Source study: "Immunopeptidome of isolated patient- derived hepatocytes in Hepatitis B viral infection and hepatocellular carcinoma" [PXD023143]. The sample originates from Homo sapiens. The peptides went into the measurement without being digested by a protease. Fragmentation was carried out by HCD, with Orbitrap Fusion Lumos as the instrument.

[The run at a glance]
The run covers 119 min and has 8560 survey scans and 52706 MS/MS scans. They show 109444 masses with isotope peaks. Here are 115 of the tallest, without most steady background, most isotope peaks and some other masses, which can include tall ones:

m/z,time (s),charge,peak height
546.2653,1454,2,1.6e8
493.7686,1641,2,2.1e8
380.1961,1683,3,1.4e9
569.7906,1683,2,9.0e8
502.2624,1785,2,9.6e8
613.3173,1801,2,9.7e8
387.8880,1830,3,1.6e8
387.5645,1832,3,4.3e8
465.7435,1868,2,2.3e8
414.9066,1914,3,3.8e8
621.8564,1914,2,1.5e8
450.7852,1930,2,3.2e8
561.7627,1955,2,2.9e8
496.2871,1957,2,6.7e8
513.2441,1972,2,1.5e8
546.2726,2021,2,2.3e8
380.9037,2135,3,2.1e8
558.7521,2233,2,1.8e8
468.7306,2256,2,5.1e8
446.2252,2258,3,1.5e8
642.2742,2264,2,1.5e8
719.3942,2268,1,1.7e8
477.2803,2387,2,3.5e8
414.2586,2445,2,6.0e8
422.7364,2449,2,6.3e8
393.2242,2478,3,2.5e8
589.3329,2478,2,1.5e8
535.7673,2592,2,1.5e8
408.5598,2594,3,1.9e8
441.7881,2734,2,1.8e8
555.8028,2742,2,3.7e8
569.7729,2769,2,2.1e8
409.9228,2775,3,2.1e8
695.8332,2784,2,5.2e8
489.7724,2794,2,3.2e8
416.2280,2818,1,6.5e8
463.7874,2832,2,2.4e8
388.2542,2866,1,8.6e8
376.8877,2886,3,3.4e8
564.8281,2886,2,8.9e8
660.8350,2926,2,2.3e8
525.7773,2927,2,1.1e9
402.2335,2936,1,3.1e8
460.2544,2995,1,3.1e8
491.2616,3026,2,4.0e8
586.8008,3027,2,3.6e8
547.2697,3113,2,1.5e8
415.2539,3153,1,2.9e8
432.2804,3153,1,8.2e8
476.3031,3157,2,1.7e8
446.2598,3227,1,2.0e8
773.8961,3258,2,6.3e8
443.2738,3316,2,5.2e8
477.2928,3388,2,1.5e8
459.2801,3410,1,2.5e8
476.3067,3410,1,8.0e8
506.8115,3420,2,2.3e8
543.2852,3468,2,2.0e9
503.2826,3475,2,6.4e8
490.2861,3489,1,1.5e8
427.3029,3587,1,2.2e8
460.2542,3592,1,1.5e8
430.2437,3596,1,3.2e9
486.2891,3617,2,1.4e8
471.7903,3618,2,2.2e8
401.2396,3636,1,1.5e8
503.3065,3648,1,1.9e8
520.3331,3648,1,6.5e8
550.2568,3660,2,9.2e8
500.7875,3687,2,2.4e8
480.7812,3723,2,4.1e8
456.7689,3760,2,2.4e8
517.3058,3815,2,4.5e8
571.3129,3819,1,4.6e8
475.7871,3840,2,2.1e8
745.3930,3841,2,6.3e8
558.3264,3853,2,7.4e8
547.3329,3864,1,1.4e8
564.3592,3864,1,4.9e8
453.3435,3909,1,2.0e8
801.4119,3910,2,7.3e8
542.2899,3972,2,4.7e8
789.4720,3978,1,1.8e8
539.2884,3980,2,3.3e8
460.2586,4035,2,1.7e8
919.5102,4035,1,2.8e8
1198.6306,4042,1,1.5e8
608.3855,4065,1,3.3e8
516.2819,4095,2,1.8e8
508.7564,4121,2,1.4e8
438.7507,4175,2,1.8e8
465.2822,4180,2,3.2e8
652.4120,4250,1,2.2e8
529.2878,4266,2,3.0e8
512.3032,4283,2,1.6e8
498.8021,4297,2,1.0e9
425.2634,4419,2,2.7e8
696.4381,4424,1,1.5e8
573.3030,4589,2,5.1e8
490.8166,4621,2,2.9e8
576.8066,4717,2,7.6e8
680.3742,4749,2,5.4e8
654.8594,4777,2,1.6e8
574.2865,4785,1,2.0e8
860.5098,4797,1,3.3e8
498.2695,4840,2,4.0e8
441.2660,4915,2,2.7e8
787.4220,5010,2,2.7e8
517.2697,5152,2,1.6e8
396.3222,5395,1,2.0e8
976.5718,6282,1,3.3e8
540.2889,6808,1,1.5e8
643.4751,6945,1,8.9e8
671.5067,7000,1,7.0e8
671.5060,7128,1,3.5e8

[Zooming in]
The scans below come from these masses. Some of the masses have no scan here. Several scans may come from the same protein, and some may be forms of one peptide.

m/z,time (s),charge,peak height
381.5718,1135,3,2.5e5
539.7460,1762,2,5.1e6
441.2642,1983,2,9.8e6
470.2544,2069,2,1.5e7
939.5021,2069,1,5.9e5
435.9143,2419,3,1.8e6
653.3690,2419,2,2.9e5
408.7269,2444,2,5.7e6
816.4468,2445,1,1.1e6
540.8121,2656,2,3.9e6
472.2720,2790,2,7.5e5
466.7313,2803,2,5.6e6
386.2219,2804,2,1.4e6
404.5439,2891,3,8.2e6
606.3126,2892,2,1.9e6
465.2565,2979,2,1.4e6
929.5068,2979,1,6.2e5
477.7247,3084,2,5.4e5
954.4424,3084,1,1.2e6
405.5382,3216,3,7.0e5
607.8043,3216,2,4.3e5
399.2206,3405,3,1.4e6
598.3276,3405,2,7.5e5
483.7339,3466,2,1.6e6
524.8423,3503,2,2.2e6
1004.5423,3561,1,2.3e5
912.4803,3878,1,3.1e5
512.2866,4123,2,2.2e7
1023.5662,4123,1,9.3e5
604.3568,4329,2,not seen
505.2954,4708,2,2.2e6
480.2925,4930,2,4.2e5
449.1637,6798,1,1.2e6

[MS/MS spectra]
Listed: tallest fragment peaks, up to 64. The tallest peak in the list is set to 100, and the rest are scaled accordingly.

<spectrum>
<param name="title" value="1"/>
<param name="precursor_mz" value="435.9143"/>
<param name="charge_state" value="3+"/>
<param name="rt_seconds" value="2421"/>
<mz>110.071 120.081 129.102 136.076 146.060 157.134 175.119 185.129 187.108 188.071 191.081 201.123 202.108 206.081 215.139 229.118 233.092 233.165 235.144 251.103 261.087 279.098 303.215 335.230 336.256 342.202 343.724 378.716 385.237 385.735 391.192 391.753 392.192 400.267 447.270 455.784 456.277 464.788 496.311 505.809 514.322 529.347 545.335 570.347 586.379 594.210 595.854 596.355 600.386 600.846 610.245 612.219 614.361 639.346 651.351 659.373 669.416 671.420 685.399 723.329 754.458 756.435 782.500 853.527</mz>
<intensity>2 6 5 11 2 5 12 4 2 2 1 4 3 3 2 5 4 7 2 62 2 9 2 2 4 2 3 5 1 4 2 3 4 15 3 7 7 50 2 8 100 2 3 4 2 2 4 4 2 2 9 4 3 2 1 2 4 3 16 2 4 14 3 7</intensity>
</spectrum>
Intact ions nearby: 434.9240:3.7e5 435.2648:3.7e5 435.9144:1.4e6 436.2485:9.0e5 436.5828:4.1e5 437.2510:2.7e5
Ion assignments:
y1 +R 175.119
y2 +K 303.215
y5++ +VQR 343.724
y6++ +L 400.267
y7++ +E 464.788
y8++ +V 514.322
y9++ +Y 595.854
b2 +DY 279.098
y4-NH3 570.347
y5-NH3 669.416
y6-NH3 782.500
y6-NH3++ 391.753
y7-H2O++ 455.784
y7-NH3++ 456.277
y8-NH3++ 505.809
b2-H2O 261.087
a2 251.103
internal VE-CO 201.123
internal VE 229.118
internal VEL 342.202
imm Y 136.076
y9++ iso1 596.355
Sequences that fit:
  DYVELVQRKR | 0.99
From: Multifunctional procollagen lysine hydroxylase and glycosyltransferase LH3 (PLOD3, O60568)

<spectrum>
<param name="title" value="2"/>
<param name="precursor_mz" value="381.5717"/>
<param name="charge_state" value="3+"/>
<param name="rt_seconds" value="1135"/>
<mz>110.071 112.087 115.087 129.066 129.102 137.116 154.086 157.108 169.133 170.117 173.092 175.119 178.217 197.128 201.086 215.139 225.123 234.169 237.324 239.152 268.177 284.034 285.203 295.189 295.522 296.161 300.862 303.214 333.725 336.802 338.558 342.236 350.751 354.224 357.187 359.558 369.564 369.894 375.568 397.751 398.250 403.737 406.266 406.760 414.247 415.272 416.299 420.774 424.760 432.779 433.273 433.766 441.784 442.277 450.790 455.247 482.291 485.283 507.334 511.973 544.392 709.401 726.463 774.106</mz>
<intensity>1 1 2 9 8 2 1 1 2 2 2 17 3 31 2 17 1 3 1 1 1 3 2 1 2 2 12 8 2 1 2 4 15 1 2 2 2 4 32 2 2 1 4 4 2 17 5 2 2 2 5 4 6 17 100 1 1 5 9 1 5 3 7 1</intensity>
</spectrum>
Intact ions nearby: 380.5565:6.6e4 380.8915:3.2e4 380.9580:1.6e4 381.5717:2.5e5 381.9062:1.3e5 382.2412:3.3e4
Ion assignments:
y1 +R 175.119
y2 +K 303.214
y3 +I 416.299
y4 +K 544.392
y5++ +R 350.751
y6++ +E 415.272
y7++ +A 450.790
y7+++ 300.862
y8++ +I 507.334
y8+++ 338.558
y1-H2O 157.108
y2-H2O 285.203
y5-NH3++ 342.236
y6-H2O++ 406.266
y6-NH3++ 406.760
y7-H2O++ 441.784
y7-NH3++ 442.277
b2-H2O 225.123
b3-H2O 296.161
b6-H2O 709.401
a2 215.139
prec-H2O+++ 375.568
internal AE-CO 173.092
internal AE 201.086
internal AER 357.187
internal ERK 414.247
internal AERK 485.283
imm R-NH3 112.087
Sequences that fit:
  EIAERKIKR | 0.99
From: Factor VII-activating protease (HABP2, Q14520)

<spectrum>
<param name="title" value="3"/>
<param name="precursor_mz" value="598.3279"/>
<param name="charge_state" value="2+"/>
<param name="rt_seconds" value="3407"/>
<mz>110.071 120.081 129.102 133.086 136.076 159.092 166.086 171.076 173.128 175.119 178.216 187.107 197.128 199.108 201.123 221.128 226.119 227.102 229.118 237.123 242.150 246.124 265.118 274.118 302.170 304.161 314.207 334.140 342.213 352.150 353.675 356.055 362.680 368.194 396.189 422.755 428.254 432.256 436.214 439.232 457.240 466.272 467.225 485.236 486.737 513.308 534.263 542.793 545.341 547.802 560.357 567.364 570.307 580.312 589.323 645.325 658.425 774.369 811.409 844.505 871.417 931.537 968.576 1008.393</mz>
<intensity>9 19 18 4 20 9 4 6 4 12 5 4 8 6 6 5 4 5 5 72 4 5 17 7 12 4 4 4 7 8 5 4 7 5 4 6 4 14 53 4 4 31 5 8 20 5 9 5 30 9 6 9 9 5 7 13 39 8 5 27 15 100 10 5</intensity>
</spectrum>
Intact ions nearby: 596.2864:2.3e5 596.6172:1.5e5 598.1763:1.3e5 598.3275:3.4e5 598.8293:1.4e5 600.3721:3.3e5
Ion assignments:
y1 +R 175.119
y2 +E 304.161
y3 +K 432.256
y4 +L 545.341
y5 +L 658.425
y6 +W 844.505
y6++ 422.755
y7 +S 931.537
y7++ 466.272
y8++ +Y 547.802
b2 +TY 265.118
b3 +S 352.150
b3-H2O 334.140
a2 237.123
prec-H2O++ 589.323
internal SW-CO 246.124
internal SW 274.118
imm Y 136.076
imm W 159.092
Sequences that fit:
  TYSWLLKER | 0.99
From: Interferon-induced GTP-binding protein Mx1 (MX1, P20591)

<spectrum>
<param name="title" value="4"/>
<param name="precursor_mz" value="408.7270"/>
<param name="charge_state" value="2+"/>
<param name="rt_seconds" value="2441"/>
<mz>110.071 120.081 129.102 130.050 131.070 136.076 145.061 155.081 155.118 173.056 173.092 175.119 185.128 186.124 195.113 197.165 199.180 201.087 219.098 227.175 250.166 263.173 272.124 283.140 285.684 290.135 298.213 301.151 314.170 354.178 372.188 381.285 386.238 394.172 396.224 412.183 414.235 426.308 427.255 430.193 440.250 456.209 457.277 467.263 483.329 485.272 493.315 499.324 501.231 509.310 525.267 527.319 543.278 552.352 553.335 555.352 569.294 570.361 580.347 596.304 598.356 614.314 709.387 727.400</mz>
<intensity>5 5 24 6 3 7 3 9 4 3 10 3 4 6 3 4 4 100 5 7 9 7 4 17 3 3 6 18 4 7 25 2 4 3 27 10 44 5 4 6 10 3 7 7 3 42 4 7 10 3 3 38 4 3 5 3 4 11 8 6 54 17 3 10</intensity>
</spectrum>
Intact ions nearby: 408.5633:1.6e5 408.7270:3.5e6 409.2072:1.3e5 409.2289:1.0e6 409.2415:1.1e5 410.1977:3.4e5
Ion assignments:
y2 +EA 219.098
y3 +A 290.135
b2 +DG 173.056
b3 +K 301.151
b4 +I 414.235
b5 +L 527.319
b6 +A 598.356
b7 +E 727.400
y2-H2O 201.087
y3-H2O 272.124
b3-H2O 283.140
b4-H2O 396.224
b5-H2O 509.310
b6-H2O 580.347
b7-H2O 709.387
a2 145.061
a4 386.238
a5 499.324
a6 570.361
internal LA 185.128
internal GK 186.124
internal IL-CO 199.180
internal IL 227.175
internal ILA 298.213
internal LAE 314.170
internal KILA 426.308
internal ILAE 427.255
Sequences that fit:
  DGKILAEA | 0.95
From: N-acetyl-D-glucosamine kinase (NAGK, Q9UJ70)

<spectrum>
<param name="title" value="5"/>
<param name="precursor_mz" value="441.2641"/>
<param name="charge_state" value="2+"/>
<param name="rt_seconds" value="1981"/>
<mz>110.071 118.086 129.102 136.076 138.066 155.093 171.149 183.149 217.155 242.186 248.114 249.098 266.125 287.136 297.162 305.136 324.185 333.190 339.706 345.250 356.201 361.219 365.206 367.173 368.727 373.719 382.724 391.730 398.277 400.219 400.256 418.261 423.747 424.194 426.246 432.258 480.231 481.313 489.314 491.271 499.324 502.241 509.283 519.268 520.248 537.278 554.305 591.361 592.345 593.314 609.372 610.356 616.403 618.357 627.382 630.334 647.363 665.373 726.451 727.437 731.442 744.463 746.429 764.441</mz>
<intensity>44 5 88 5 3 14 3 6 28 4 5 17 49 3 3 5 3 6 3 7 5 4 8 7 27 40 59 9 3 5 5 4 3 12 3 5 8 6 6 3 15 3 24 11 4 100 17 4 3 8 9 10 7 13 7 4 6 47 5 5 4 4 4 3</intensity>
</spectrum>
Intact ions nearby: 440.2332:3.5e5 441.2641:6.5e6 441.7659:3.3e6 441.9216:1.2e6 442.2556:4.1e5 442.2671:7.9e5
Ion assignments:
y1 +V 118.086
y2 +V 217.155
y3 +K 345.250
y6 +TGL 616.403
y7 +Q 744.463
b2 +HQ 266.125
b3 +T 367.173
b4 +G 424.194
b5 +L 537.278
b6 +K 665.373
b6++ 333.190
b7 +V 764.441
b7++ 382.724
y7-H2O 726.451
y7-NH3 727.437
b2-H2O 248.114
b2-NH3 249.098
b5-H2O 519.268
b5-NH3 520.248
b6-H2O 647.363
b6-H2O++ 324.185
b7-H2O 746.429
b7-H2O++ 373.719
a5 509.283
prec-H2O++ 432.258
internal LK 242.186
internal QTG 287.136
internal GLKV 398.277
internal QTGL 400.219
internal TGLK 400.256
imm H 110.071
Sequences that fit:
  HQTGLKVV | 0.99
From: Regulator of nonsense transcripts 1 (UPF1, Q92900)

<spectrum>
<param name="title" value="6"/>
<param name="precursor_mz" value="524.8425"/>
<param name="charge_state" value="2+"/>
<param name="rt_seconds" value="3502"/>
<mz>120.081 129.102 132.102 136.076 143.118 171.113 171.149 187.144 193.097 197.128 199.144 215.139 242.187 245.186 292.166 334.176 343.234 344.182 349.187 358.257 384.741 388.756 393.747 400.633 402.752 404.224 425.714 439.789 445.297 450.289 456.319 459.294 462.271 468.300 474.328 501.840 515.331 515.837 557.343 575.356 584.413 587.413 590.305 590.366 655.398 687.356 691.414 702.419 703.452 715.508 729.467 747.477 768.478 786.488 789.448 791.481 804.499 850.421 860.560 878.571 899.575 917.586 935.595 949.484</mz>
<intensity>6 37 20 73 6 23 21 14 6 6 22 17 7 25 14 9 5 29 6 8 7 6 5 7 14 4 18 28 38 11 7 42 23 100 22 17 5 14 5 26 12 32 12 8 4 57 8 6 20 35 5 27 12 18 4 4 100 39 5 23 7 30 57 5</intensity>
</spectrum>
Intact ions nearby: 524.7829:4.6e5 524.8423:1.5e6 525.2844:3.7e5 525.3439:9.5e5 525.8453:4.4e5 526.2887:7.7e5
Ion assignments:
y1 +I 132.102
y2 +L 245.186
y4 +KT 474.328
y5 +I 587.413
y6 +K 715.508
y6++ 358.257
y7 +Y 878.571
y7++ 439.789
y8 +G 935.595
y8++ 468.300
b2 +IG 171.113
b3 +Y 334.176
b4 +K 462.271
b5 +I 575.356
b6 +K 703.452
b7 +T 804.499
b7++ 402.752
b8 +L 917.586
b8++ 459.294
y4-H2O 456.319
y7-H2O 860.560
b5-H2O 557.343
b7-H2O 786.488
b7-H2O++ 393.747
b8-H2O 899.575
b8-H2O++ 450.289
a2 143.118
prec-H2O++ 515.837
internal TL-CO 187.144
internal TL-H2O 197.128
internal TL 215.139
internal KI 242.187
internal YK 292.166
internal IKT 343.234
internal GYK 349.187
imm Y 136.076
Sequences that fit:
  IGYKIKTLI | 0.99
From: Interferon-induced GTP-binding protein Mx1 (MX1, P20591)

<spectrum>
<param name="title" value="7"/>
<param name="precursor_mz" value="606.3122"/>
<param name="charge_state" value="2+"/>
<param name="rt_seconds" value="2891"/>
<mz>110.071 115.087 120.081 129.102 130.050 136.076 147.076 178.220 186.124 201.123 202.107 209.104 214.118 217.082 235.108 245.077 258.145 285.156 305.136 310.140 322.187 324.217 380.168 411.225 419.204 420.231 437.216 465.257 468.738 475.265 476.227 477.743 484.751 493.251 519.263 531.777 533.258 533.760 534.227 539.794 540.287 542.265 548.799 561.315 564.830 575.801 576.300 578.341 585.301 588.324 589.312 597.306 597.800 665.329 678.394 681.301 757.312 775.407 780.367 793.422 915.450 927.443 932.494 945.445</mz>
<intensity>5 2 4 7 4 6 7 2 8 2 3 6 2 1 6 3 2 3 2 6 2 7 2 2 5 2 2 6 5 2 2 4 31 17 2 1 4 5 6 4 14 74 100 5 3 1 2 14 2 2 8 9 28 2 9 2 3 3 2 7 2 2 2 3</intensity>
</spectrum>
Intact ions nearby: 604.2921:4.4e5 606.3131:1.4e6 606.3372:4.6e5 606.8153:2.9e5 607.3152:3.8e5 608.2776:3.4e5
Ion assignments:
y5 678.394
y6 +D 793.422
y7++ +R 475.265
y8++ +F 548.799
b3 +DFR 419.204
b4 +D 534.227
b5 +F 681.301
b6 +V 780.367
b7++ +R 468.738
b8++ +E 533.258
y1-H2O 129.102
y2-H2O 258.145
y6-H2O 775.407
y7-NH3 932.494
y8-H2O++ 539.794
y8-NH3++ 540.287
a2 235.108
prec-H2O++ 597.306
prec-NH3++ 597.800
imm F 120.081
b8++ iso1 533.760
Sequences that fit:
  DFRDFVREK | 0.99
From: Inactive C-alpha-formylglycine-generating enzyme 2 (SUMF2, Q8NBJ7)

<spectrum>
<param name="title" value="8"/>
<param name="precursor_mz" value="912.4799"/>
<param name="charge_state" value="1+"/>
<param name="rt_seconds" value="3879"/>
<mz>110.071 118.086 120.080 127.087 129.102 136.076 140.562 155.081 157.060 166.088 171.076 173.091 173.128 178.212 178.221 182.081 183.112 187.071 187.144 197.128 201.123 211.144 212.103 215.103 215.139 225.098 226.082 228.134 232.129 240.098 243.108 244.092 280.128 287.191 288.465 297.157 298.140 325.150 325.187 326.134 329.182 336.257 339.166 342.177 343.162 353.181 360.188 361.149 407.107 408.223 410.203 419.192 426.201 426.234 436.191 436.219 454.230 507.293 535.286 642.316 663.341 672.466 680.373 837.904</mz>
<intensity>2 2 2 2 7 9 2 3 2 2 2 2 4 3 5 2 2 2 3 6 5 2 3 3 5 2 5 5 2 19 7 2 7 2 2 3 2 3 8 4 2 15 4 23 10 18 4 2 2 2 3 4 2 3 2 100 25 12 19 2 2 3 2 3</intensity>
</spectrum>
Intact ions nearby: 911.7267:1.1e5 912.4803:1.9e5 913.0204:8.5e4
Ion assignments:
y1 +V 118.086
y2 +N 232.129
y3 +Q 360.188
b2 +[-17.0265]-QQ 240.098
b3 +L 353.181
b4 +T 454.230
y3-H2O 342.177
b4-H2O 436.219
b5-H2O 535.286
b6-H2O 663.341
a2 212.103
a3 325.187
a4 426.234
internal TV-CO 173.128
internal TV-H2O 183.112
internal LT-CO 187.144
internal LT-H2O 197.128
internal TV 201.123
internal LT 215.139
internal VQ 228.134
internal QN 243.108
internal TVQ 329.182
Sequences that fit:
  [-17.0265]-QQLTVQNV | 0.99
From: Transcription factor Sp2 (SP2, Q02086)

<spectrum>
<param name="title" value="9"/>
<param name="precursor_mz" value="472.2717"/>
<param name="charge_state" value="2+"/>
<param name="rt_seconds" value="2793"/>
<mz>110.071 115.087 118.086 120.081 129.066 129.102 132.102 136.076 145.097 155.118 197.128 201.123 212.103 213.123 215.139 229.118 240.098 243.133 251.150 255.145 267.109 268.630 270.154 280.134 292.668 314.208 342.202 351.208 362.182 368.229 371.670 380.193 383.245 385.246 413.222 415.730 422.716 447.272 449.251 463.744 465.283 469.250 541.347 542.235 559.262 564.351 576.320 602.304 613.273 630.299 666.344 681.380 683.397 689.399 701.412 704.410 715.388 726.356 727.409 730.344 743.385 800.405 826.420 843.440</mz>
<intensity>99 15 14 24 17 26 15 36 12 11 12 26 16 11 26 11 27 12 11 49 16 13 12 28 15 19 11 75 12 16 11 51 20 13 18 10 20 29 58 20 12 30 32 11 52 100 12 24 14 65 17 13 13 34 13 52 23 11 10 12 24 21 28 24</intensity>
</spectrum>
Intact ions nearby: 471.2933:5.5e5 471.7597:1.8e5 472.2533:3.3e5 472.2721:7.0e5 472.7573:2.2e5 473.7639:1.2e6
Ion assignments:
y1 +V 118.086
y2 +H 255.145
y3 +L 368.229
y5 +PV 564.351
y6 +H 701.412
y6++ 351.208
y7++ +E 415.730
b2 +LE 243.133
b3 +H 380.193
b6 +PVL 689.399
b3-H2O 362.182
a2 215.139
internal HPVL 447.272
imm H 110.071
Sequences that fit:
  LEHPVLHV | 0.99
From: Inactive C-alpha-formylglycine-generating enzyme 2 (SUMF2, Q8NBJ7)

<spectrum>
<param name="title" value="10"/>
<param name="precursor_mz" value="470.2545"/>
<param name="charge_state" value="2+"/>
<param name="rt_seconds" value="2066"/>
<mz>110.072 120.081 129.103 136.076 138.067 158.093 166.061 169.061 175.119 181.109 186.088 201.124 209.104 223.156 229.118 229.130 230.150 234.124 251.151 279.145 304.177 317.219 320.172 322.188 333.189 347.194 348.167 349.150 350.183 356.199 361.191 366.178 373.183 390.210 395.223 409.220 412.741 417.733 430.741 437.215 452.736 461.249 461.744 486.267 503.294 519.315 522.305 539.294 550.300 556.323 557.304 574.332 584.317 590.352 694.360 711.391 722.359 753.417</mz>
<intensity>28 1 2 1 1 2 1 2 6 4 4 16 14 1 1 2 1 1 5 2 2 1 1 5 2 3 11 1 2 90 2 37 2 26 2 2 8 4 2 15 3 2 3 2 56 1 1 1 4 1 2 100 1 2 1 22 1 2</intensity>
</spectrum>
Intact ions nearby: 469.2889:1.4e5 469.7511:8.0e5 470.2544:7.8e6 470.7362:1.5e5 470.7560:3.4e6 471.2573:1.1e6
Ion assignments:
y1 +R 175.119
y3 +SA 333.189
y4 +G 390.210
y5 +L 503.294
y6 +A 574.332
y7 +H 711.391
y7++ 356.199
y8++ +L 412.741
b2 +DL 229.118
b3 +H 366.178
b4 +A 437.215
b5 +L 550.300
y1-NH3 158.093
y2-NH3 229.130
y4-NH3 373.183
y5-NH3 486.267
y6-H2O 556.323
y6-NH3 557.304
y7-H2O++ 347.194
b3-H2O 348.167
a2 201.124
a4 409.220
a5 522.305
prec-H2O++ 461.249
prec-NH3++ 461.744
internal HA-CO 181.109
internal HA 209.104
internal LH-CO 223.156
internal LH 251.151
internal LHA 322.188
imm H 110.072
Sequences that fit:
  DLHALGSAR | 0.99
From: Ferritin light chain (FTL, P02792)

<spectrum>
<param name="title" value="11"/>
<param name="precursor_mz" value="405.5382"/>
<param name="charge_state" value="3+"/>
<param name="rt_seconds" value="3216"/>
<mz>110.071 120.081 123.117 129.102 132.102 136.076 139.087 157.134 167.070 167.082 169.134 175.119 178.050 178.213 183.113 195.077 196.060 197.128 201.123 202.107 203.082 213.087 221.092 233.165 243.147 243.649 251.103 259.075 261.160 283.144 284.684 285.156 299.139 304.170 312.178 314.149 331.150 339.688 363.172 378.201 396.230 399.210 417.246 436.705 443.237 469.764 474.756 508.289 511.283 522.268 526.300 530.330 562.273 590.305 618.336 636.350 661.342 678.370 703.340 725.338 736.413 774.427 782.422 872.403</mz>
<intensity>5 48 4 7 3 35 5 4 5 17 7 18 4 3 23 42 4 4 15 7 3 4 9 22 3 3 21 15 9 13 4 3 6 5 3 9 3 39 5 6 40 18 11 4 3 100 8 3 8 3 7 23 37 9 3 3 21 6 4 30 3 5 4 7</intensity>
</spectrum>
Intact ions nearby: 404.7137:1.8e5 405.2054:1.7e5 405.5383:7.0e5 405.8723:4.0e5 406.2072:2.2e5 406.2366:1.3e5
Ion assignments:
y1 +R 175.119
y4++ +FRE 304.170
y5 +A 678.370
y5++ 339.688
y6++ +L 396.230
y7++ +F 469.764
y3-NH3 443.237
y4-NH3 590.305
y5-NH3 661.342
y6-NH3 774.427
b2-CH4SO 213.087
b2-H2O 259.075
imm F 120.081
Sequences that fit:
  EM[+15.9949]FLAFRER | 0.99
From: Serum paraoxonase/lactonase 3 (PON3, Q15166)

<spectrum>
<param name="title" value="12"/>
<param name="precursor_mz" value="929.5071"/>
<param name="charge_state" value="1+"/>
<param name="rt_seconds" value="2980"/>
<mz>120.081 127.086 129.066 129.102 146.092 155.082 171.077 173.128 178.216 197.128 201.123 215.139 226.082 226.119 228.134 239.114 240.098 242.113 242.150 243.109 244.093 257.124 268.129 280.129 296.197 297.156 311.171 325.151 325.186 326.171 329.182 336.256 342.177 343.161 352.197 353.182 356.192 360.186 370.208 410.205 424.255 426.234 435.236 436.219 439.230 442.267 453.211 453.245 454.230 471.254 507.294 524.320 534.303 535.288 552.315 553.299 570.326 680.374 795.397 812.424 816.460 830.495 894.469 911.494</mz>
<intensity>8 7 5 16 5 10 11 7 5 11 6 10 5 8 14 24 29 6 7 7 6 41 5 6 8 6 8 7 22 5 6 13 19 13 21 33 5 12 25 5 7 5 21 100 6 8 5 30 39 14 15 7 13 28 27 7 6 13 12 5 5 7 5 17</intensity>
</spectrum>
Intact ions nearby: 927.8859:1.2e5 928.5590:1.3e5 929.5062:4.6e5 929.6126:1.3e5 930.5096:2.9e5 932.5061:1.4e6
Relative to scan 8, this peptide measures about 17.03 Da heavier. The peaks in common include that scan's y3. Shifted by that mass: scan 8's b2 to 257.124, b3 to 370.208, b4 to 471.254.
Ion assignments:
y3 +QNV 360.186
b2 +QQ 257.124
b3 +L 370.208
b4 +T 471.254
b5 +V 570.326
b7 +QN 812.424
y3-H2O 342.177
b4-H2O 453.245
b4-NH3 454.230
b5-H2O 552.315
b5-NH3 553.299
b6-H2O 680.374
b7-NH3 795.397
prec-H2O 911.494
internal TVQ-H2O 311.171
internal TVQ 329.182
internal QLTV 442.267
Sequences that fit:
  QQLTVQNV | 0.99
From: Transcription factor Sp2 (SP2, Q02086)

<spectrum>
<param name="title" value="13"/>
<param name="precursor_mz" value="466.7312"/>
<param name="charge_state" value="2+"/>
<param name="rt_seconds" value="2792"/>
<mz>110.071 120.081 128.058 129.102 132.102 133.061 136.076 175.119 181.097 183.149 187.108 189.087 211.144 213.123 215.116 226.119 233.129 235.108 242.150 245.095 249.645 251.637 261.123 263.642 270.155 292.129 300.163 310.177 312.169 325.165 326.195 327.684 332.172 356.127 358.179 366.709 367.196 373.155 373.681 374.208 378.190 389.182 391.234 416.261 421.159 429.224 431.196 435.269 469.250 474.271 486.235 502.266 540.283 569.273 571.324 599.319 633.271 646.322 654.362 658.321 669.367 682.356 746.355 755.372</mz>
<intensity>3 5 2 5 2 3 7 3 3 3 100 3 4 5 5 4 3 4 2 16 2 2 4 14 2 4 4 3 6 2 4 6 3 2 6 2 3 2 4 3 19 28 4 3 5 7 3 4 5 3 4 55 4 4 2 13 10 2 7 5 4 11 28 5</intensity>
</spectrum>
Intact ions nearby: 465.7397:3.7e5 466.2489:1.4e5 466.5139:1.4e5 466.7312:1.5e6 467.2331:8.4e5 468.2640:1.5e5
Ion assignments:
y2 +PA 187.108
y4 +PM[+15.9949] 431.196
b2 +IP 211.144
b3 +Y 374.208
b4 +Q 502.266
b5 +P 599.319
b6 +M[+15.9949] 746.355
y4-CH4SO 367.196
y6-CH4SO 658.321
y7-CH4SO 755.372
b6-CH4SO 682.356
a2 183.149
a4 474.271
a5 571.324
internal QP 226.119
internal PY-CO 233.129
internal PM[+15.9949] 245.095
internal PY 261.123
internal YQ 292.129
internal QPM[+15.9949] 373.155
internal PYQ 389.182
internal PYQP 486.235
internal PYQPM[+15.9949] 633.271
imm Y 136.076
Sequences that fit:
  IPYQPM[+15.9949]PA | 0.75
From: Poly(rC)-binding protein 1 (PCBP1, Q15365), if the peptide is right

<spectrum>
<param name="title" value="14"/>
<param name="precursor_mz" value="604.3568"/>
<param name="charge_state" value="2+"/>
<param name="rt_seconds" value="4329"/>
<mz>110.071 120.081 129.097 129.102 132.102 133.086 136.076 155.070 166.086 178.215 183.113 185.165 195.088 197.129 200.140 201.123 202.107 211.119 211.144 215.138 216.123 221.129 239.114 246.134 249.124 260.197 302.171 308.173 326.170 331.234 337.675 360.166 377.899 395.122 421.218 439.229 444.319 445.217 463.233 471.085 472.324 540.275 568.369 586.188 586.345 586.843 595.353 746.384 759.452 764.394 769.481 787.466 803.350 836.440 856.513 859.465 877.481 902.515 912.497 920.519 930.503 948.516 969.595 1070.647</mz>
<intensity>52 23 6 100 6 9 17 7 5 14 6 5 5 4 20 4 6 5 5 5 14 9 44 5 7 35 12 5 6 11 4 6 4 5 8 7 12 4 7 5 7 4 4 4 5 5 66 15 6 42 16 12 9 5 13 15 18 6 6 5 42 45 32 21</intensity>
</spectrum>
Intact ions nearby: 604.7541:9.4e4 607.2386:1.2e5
Ion assignments:
y1 +L 132.102
y2 +K 260.197
y3 +A 331.234
y4 +L 444.319
y7 +PLD 769.481
y8 +S 856.513
y9 +I 969.595
y10 +T 1070.647
b2 +HT 239.114
b4 +IS 439.229
b7 +PLD 764.394
b8 +L 877.481
b9 +A 948.516
b4-H2O 421.218
b7-H2O 746.384
b8-H2O 859.465
b9-H2O 930.503
a2 211.119
a9 920.519
prec-H2O++ 595.353
internal IS-H2O 183.113
internal TI-H2O 197.129
internal AK 200.140
internal IS 201.123
internal PL 211.144
internal TI 215.138
internal TIS 302.171
internal PLD 326.170
imm H 110.071
Sequences that fit:
  HTISPLDLAKL | 0.99
From: Poly(rC)-binding protein 1 (PCBP1, Q15365)

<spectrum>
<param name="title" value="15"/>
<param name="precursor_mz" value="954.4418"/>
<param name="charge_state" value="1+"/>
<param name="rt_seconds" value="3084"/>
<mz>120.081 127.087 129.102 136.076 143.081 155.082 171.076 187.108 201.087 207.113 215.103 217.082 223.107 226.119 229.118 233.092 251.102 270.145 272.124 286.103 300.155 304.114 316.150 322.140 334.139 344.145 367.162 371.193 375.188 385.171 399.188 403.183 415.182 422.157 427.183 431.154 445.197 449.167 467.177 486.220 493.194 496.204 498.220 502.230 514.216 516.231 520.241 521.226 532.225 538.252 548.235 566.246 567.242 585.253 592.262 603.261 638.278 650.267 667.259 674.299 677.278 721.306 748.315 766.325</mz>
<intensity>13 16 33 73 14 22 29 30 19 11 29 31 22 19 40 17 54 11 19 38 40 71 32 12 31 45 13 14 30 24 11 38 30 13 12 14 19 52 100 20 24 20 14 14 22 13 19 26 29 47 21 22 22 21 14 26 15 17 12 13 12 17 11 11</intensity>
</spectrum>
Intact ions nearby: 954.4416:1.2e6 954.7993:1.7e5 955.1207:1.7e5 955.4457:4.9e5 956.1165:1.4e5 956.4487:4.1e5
Ion assignments:
b2 +YS 251.102
b4 +TD 467.177
b5 +V 566.246
b7 +EA 766.325
y4-H2O 371.193
b4-H2O 449.167
b5-H2O 548.235
b6-H2O 677.278
b7-H2O 748.315
a2 223.107
a5 538.252
internal EAA 272.124
internal STD-H2O 286.103
internal VEA 300.155
internal STD 304.114
internal TDV 316.150
internal DVE 344.145
internal STDV 403.183
internal DVEA 415.182
imm Y 136.076
Sequences that fit:
  YSTDVEAAV | 0.90
From: Ferritin light chain (FTL, P02792)

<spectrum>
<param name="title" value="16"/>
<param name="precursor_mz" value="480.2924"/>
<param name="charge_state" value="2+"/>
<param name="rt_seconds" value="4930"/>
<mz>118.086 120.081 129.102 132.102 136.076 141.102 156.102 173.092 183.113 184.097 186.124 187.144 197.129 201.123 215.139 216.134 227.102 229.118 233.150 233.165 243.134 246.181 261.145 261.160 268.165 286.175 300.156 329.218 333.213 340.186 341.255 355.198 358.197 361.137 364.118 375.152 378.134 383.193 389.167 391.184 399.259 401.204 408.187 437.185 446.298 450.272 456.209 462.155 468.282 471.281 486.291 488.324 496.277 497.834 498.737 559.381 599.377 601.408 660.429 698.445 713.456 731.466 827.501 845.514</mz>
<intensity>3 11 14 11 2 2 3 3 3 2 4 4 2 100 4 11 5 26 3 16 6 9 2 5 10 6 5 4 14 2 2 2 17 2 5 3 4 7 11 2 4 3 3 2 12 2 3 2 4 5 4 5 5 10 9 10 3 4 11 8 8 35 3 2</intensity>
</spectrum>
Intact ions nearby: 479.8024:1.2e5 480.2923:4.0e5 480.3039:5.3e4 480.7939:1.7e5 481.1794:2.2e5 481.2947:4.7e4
Ion assignments:
y1 +V 118.086
y2 +K 246.181
y3 +S 333.213
y4 +L 446.298
y5 +I 559.381
y6 +T 660.429
y7 +A 731.466
b2 +DI 229.118
b3 +A 300.156
b4 +T 401.204
y4-NH3++ 215.139
y7-H2O 713.456
b4-H2O 383.193
b5-H2O 496.277
a2 201.123
internal AT 173.092
internal SK 216.134
internal IAT-H2O 268.165
internal IAT 286.175
internal LSK 329.218
internal IATI 399.259
Sequences that fit:
  DIATILSKV | 0.99
From: Outer kinetochore KNL1 complex subunit KNL1 (KNL1, Q8NG31)

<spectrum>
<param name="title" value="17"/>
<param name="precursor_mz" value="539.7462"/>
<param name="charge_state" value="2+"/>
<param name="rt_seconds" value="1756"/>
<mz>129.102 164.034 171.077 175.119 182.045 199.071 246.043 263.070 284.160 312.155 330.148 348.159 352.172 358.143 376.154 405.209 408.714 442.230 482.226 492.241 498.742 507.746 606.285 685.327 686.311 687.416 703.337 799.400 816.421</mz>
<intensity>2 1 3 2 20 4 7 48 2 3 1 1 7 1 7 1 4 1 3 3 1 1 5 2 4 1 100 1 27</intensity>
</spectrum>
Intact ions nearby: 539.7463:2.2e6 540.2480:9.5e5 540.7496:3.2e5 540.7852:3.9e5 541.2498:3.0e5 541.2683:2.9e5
Ion assignments:
y1 +R 175.119
y3 +TE 405.209
y4 +S 492.241
y5 +N 606.285
y6 +P 703.337
y6++ 352.172
y7 +L 816.421
y7++ 408.714
b2 +DM[+15.9949] 263.070
b3 +L 376.154
y6-H2O 685.327
y6-NH3 686.311
y7-NH3 799.400
b2-CH4SO 199.071
b3-CH4SO 312.155
b3-H2O 358.143
a3 348.159
prec-CH4SO++ 507.746
Sequences that fit:
  DM[+15.9949]LPNSTER | 0.99
From: Poly(rC)-binding protein 1 (PCBP1, Q15365) (or a close relative)

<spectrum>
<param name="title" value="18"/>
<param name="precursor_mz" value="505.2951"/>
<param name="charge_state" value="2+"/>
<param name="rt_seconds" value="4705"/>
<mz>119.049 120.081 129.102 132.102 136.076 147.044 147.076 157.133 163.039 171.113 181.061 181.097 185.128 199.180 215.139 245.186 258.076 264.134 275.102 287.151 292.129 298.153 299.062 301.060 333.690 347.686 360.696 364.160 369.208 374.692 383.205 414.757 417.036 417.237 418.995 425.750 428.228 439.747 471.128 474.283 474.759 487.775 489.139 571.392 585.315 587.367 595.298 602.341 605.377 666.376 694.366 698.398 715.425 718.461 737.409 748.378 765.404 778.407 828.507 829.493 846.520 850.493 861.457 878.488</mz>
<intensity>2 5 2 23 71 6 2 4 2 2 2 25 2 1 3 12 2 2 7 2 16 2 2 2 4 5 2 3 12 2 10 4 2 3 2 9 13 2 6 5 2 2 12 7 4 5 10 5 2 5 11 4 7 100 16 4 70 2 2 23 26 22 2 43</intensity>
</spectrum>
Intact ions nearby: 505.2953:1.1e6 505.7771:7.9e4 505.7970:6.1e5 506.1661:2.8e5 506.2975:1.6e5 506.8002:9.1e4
Ion assignments:
y1 +L 132.102
y2 +L 245.186
y5 +RVA 571.392
y6 +F 718.461
y7 +Q 846.520
b2 +YQ 292.129
b4 +FR 595.298
b4++ 298.153
b5 +V 694.366
b5++ 347.686
b6 +A 765.404
b6++ 383.205
b7 +L 878.488
b7++ 439.747
y7-NH3 829.493
b2-NH3 275.102
b6-NH3 748.378
b6-NH3++ 374.692
b7-NH3 861.457
a2 264.134
a5 666.376
a6 737.409
a7 850.493
internal AL-CO 157.133
internal VA 171.113
internal AL 185.128
internal FRVA 474.283
imm F 120.081
imm Y 136.076
Sequences that fit:
  YQFRVALL | 0.99
From: Ras-related protein Rab-42 (RAB42, Q8N4Z0)

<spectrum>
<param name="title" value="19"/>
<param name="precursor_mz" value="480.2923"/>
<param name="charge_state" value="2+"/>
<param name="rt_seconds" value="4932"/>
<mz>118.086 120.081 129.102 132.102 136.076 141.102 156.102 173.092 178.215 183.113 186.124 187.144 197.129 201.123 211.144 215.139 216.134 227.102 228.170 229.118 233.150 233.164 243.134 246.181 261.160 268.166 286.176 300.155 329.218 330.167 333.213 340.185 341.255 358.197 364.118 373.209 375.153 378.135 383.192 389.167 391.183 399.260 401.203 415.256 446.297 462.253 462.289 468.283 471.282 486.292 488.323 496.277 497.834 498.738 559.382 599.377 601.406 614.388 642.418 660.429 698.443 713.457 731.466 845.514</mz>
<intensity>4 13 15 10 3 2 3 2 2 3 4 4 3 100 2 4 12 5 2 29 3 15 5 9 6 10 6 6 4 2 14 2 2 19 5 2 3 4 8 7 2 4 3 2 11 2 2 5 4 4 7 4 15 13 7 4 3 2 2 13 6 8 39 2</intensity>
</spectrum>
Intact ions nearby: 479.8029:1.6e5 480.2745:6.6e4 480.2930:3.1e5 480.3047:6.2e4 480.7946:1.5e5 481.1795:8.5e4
Same precursor as scan 16 and at about the same time. The peaks in common include that scan's b4, y1, y2, y3, y4, y5, y6 and y7.
Ion assignments:
y1 +V 118.086
y2 +K 246.181
y3 +S 333.213
y4 +L 446.297
y5 +I 559.382
y6 +T 660.429
y7 +A 731.466
b2 +DI 229.118
b3 +A 300.155
b4 +T 401.203
y2-H2O 228.170
y4-NH3++ 215.139
y6-H2O 642.418
y7-H2O 713.457
b4-H2O 383.192
b5-H2O 496.277
a2 201.123
a4 373.209
prec-H2O++ 471.282
internal AT 173.092
internal SK 216.134
internal IAT-H2O 268.166
internal IAT 286.176
internal LSK 329.218
internal IATI 399.260
internal TILS 415.256
Sequences that fit:
  DIATILSKV | 0.99
From: Outer kinetochore KNL1 complex subunit KNL1 (KNL1, Q8NG31)

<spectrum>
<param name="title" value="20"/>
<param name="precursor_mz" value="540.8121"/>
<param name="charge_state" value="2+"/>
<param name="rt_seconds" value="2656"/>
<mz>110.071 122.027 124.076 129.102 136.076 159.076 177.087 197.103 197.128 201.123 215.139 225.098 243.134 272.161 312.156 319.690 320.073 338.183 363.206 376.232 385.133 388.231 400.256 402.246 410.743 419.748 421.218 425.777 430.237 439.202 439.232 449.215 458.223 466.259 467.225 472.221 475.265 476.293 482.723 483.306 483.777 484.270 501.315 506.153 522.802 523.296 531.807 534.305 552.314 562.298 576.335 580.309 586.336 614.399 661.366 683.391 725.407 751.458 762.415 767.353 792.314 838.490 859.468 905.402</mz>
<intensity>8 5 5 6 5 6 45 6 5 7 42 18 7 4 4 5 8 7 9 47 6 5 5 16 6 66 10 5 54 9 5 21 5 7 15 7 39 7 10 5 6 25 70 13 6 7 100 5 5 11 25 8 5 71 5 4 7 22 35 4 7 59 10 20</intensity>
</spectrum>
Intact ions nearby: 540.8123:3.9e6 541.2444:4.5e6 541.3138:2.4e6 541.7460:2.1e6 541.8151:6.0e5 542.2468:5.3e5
Ion assignments:
y3 +NRI 402.246
y4 +V 501.315
y5 +I 614.399
y6 +H 751.458
y6++ 376.232
y7 +S 838.490
y7++ 419.748
y8++ +I 476.293
b2 +EI 243.134
b4 +SH 467.225
b5 +I 580.309
b8++ +VNR 475.265
y4-H2O 483.306
y7-H2O++ 410.743
b3-H2O 312.156
b4-H2O 449.215
b5-H2O 562.298
b6-H2O 661.366
b8-H2O++ 466.259
a2 215.139
a4 439.232
a5 552.314
prec-H2O++ 531.807
internal SH-CO 197.103
internal IS 201.123
internal SH 225.098
internal ISH 338.183
imm H 110.071
Sequences that fit:
  EISHIVNRI | 0.99
From: Ewing's tumor-associated antigen 1 (ETAA1, Q9NY74)

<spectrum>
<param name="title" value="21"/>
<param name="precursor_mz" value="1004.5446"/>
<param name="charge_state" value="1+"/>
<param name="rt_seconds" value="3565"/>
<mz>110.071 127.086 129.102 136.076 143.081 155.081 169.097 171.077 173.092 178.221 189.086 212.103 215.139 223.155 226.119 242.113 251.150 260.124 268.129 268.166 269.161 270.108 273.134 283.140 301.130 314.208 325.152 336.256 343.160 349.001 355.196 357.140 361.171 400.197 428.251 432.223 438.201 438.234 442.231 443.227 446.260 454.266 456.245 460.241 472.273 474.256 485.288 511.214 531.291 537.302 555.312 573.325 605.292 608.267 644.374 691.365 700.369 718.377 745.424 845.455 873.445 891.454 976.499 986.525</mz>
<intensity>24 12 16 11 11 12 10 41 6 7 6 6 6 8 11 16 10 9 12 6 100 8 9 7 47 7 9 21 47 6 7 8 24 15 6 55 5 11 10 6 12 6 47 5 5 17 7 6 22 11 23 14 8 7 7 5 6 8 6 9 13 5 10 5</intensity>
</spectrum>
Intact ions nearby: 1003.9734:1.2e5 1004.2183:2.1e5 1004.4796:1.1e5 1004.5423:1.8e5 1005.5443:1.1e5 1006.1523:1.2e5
Ion assignments:
y2 +HL 269.161
y3 +Y 432.223
y4 +V 531.291
y5 +I 644.374
y6 +T 745.424
b2 +TS 189.086
b3 +A 260.124
b4 +T 361.171
b5 +I 474.256
b6 +V 573.325
b8 +YH 873.445
y2-H2O 251.150
b4-H2O 343.160
b5-H2O 456.245
b6-H2O 555.312
b7-H2O 718.377
a5 446.260
a8 845.455
prec-H2O 986.525
internal AT-H2O 155.081
internal AT 173.092
internal TI 215.139
internal YH-CO 273.134
internal YH 301.130
internal TIV 314.208
internal VYH 400.197
imm H 110.071
imm Y 136.076
Sequences that fit:
  TSATIVYHL | 0.99
From: Regulator of nonsense transcripts 1 (UPF1, Q92900)

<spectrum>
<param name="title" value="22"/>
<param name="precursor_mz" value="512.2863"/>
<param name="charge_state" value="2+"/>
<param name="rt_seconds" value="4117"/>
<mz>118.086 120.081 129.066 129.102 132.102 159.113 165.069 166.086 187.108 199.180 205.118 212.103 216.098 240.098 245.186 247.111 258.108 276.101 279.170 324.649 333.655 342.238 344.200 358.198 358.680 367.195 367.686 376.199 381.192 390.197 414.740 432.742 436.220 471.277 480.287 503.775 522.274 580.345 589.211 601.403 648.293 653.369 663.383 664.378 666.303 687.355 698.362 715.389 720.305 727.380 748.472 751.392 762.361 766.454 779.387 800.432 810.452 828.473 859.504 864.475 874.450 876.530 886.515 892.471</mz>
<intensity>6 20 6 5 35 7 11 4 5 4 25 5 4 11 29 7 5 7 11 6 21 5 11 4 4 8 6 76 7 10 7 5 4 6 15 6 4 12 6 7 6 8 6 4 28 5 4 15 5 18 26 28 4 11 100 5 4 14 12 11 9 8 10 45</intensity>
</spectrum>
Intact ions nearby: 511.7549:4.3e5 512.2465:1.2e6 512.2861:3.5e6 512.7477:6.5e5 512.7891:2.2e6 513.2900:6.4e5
Ion assignments:
y1 +I 132.102
y2 +L 245.186
y5 +RSI 601.403
y6 +F 748.472
y7 +Q 876.530
b2 +M[+15.9949]Q 276.101
b5 +FRS 666.303
b5++ 333.655
b6 +I 779.387
b6++ 390.197
b7 +L 892.471
y7-NH3 859.504
b2-CH4SO 212.103
b5-H2O 648.293
b5-H2O++ 324.649
b6-CH4SO 715.389
b6-NH3 762.361
b6-H2O++ 381.192
b7-CH4SO 828.473
a6 751.392
a7 864.475
prec-CH4SO++ 480.287
prec-NH3++ 503.775
imm F 120.081
Sequences that fit:
  M[+15.9949]QFRSILI | 0.99
From: Regulator of nonsense transcripts 1 (UPF1, Q92900)

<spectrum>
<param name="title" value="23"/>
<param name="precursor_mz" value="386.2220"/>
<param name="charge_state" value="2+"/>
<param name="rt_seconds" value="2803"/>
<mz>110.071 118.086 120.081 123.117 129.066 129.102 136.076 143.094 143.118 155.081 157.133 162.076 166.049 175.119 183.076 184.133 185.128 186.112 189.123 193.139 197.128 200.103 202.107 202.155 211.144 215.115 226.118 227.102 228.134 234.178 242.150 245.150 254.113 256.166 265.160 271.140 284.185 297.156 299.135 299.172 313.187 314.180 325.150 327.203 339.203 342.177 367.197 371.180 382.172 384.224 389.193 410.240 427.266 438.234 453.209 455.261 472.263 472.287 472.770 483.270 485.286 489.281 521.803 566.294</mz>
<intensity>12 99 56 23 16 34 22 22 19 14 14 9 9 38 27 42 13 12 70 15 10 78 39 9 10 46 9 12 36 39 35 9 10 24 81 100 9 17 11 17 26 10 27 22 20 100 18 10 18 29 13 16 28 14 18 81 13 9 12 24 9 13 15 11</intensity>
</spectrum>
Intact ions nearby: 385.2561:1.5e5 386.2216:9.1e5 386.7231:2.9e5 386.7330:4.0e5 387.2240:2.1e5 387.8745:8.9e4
Ion assignments:
y1 +V 118.086
y2 +A 189.123
b2 +AQ 200.103
b3 +A 271.140
b4 +A 342.177
b5 +L 455.261
y3-H2O 299.172
b2-NH3 183.076
b3-NH3 254.113
b4-NH3 325.150
b5-NH3 438.234
b6-NH3 566.294
a4 314.180
a5 427.266
internal AAL 256.166
internal ALQ 313.187
internal QAAL 384.224
Sequences that fit:
  AQAALQAV | 0.55
  QALAAQGI | 0.15
  QAALAAGAV | 0.15
The fragments do not clearly separate these candidates.

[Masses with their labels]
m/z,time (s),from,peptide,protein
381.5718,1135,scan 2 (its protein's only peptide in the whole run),EIAERKIKR,HABP2 (rests on one peptide)
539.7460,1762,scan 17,DM[+15.9949]LPNSTER,PCBP1 (or a close relative)
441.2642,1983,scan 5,HQTGLKVV,UPF1
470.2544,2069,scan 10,DLHALGSAR,FTL
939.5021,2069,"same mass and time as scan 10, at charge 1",DLHALGSAR,FTL
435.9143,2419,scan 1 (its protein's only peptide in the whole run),DYVELVQRKR,PLOD3 (rests on one peptide)
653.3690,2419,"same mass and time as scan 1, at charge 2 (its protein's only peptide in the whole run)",DYVELVQRKR,PLOD3 (rests on one peptide)
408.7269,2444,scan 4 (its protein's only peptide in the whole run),DGKILAEA,NAGK (rests on one peptide)
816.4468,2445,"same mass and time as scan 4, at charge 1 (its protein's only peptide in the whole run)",DGKILAEA,NAGK (rests on one peptide)
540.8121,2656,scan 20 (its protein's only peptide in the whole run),EISHIVNRI,ETAA1 (rests on one peptide)
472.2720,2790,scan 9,LEHPVLHV,SUMF2
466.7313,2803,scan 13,IPYQPM[+15.9949]PA (uncertain),"PCBP1, if the peptide is right"
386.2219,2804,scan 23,AQAALQAV (uncertain),-
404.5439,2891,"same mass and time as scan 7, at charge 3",DFRDFVREK,SUMF2
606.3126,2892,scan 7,DFRDFVREK,SUMF2
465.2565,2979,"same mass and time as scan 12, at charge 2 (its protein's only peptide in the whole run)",QQLTVQNV,SP2 (rests on one peptide)
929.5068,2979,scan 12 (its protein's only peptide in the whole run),QQLTVQNV,SP2 (rests on one peptide)
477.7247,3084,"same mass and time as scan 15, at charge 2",YSTDVEAAV,FTL
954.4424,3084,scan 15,YSTDVEAAV,FTL
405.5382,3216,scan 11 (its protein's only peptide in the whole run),EM[+15.9949]FLAFRER,PON3 (rests on one peptide)
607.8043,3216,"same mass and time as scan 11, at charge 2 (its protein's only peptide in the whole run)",EM[+15.9949]FLAFRER,PON3 (rests on one peptide)
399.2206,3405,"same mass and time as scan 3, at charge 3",TYSWLLKER,MX1
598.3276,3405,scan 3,TYSWLLKER,MX1
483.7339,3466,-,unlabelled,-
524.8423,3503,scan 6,IGYKIKTLI,MX1
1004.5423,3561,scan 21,TSATIVYHL,UPF1
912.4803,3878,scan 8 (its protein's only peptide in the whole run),[-17.0265]-QQLTVQNV,SP2 (rests on one peptide)
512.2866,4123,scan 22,M[+15.9949]QFRSILI,UPF1
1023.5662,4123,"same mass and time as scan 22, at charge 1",M[+15.9949]QFRSILI,UPF1
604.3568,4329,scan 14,HTISPLDLAKL,PCBP1
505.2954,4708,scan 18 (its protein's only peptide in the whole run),YQFRVALL,RAB42 (rests on one peptide)
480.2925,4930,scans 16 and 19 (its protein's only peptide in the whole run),DIATILSKV,KNL1 (rests on one peptide)
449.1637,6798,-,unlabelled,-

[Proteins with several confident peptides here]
- Scans 3 and 6: 2 peptides of Interferon-induced GTP-binding protein Mx1 (MX1, P20591). These scans cover residues 194-202 and 625-633 of its 662 residues.
- Scans 5, 21 and 22: 3 peptides of Regulator of nonsense transcripts 1 (UPF1, Q92900). These scans cover residues 512-520, 546-553 and 639-646 of its 1129 residues.
- Scans 7 and 9: 2 peptides of Inactive C-alpha-formylglycine-generating enzyme 2 (SUMF2, Q8NBJ7). These scans cover residues 73-81 and 140-147 of its 301 residues.
- Scans 10 and 15: 2 peptides of Ferritin light chain (FTL, P02792). These scans cover residues 9-17 and 113-121 of its 175 residues.
- Scans 14 and 17: 2 peptides of Poly(rC)-binding protein 1 (PCBP1, Q15365). These scans cover residues 136-144 and 228-238 of its 356 residues. 1 of the peptides could also come from a close relative. Scan 13 may belong here too.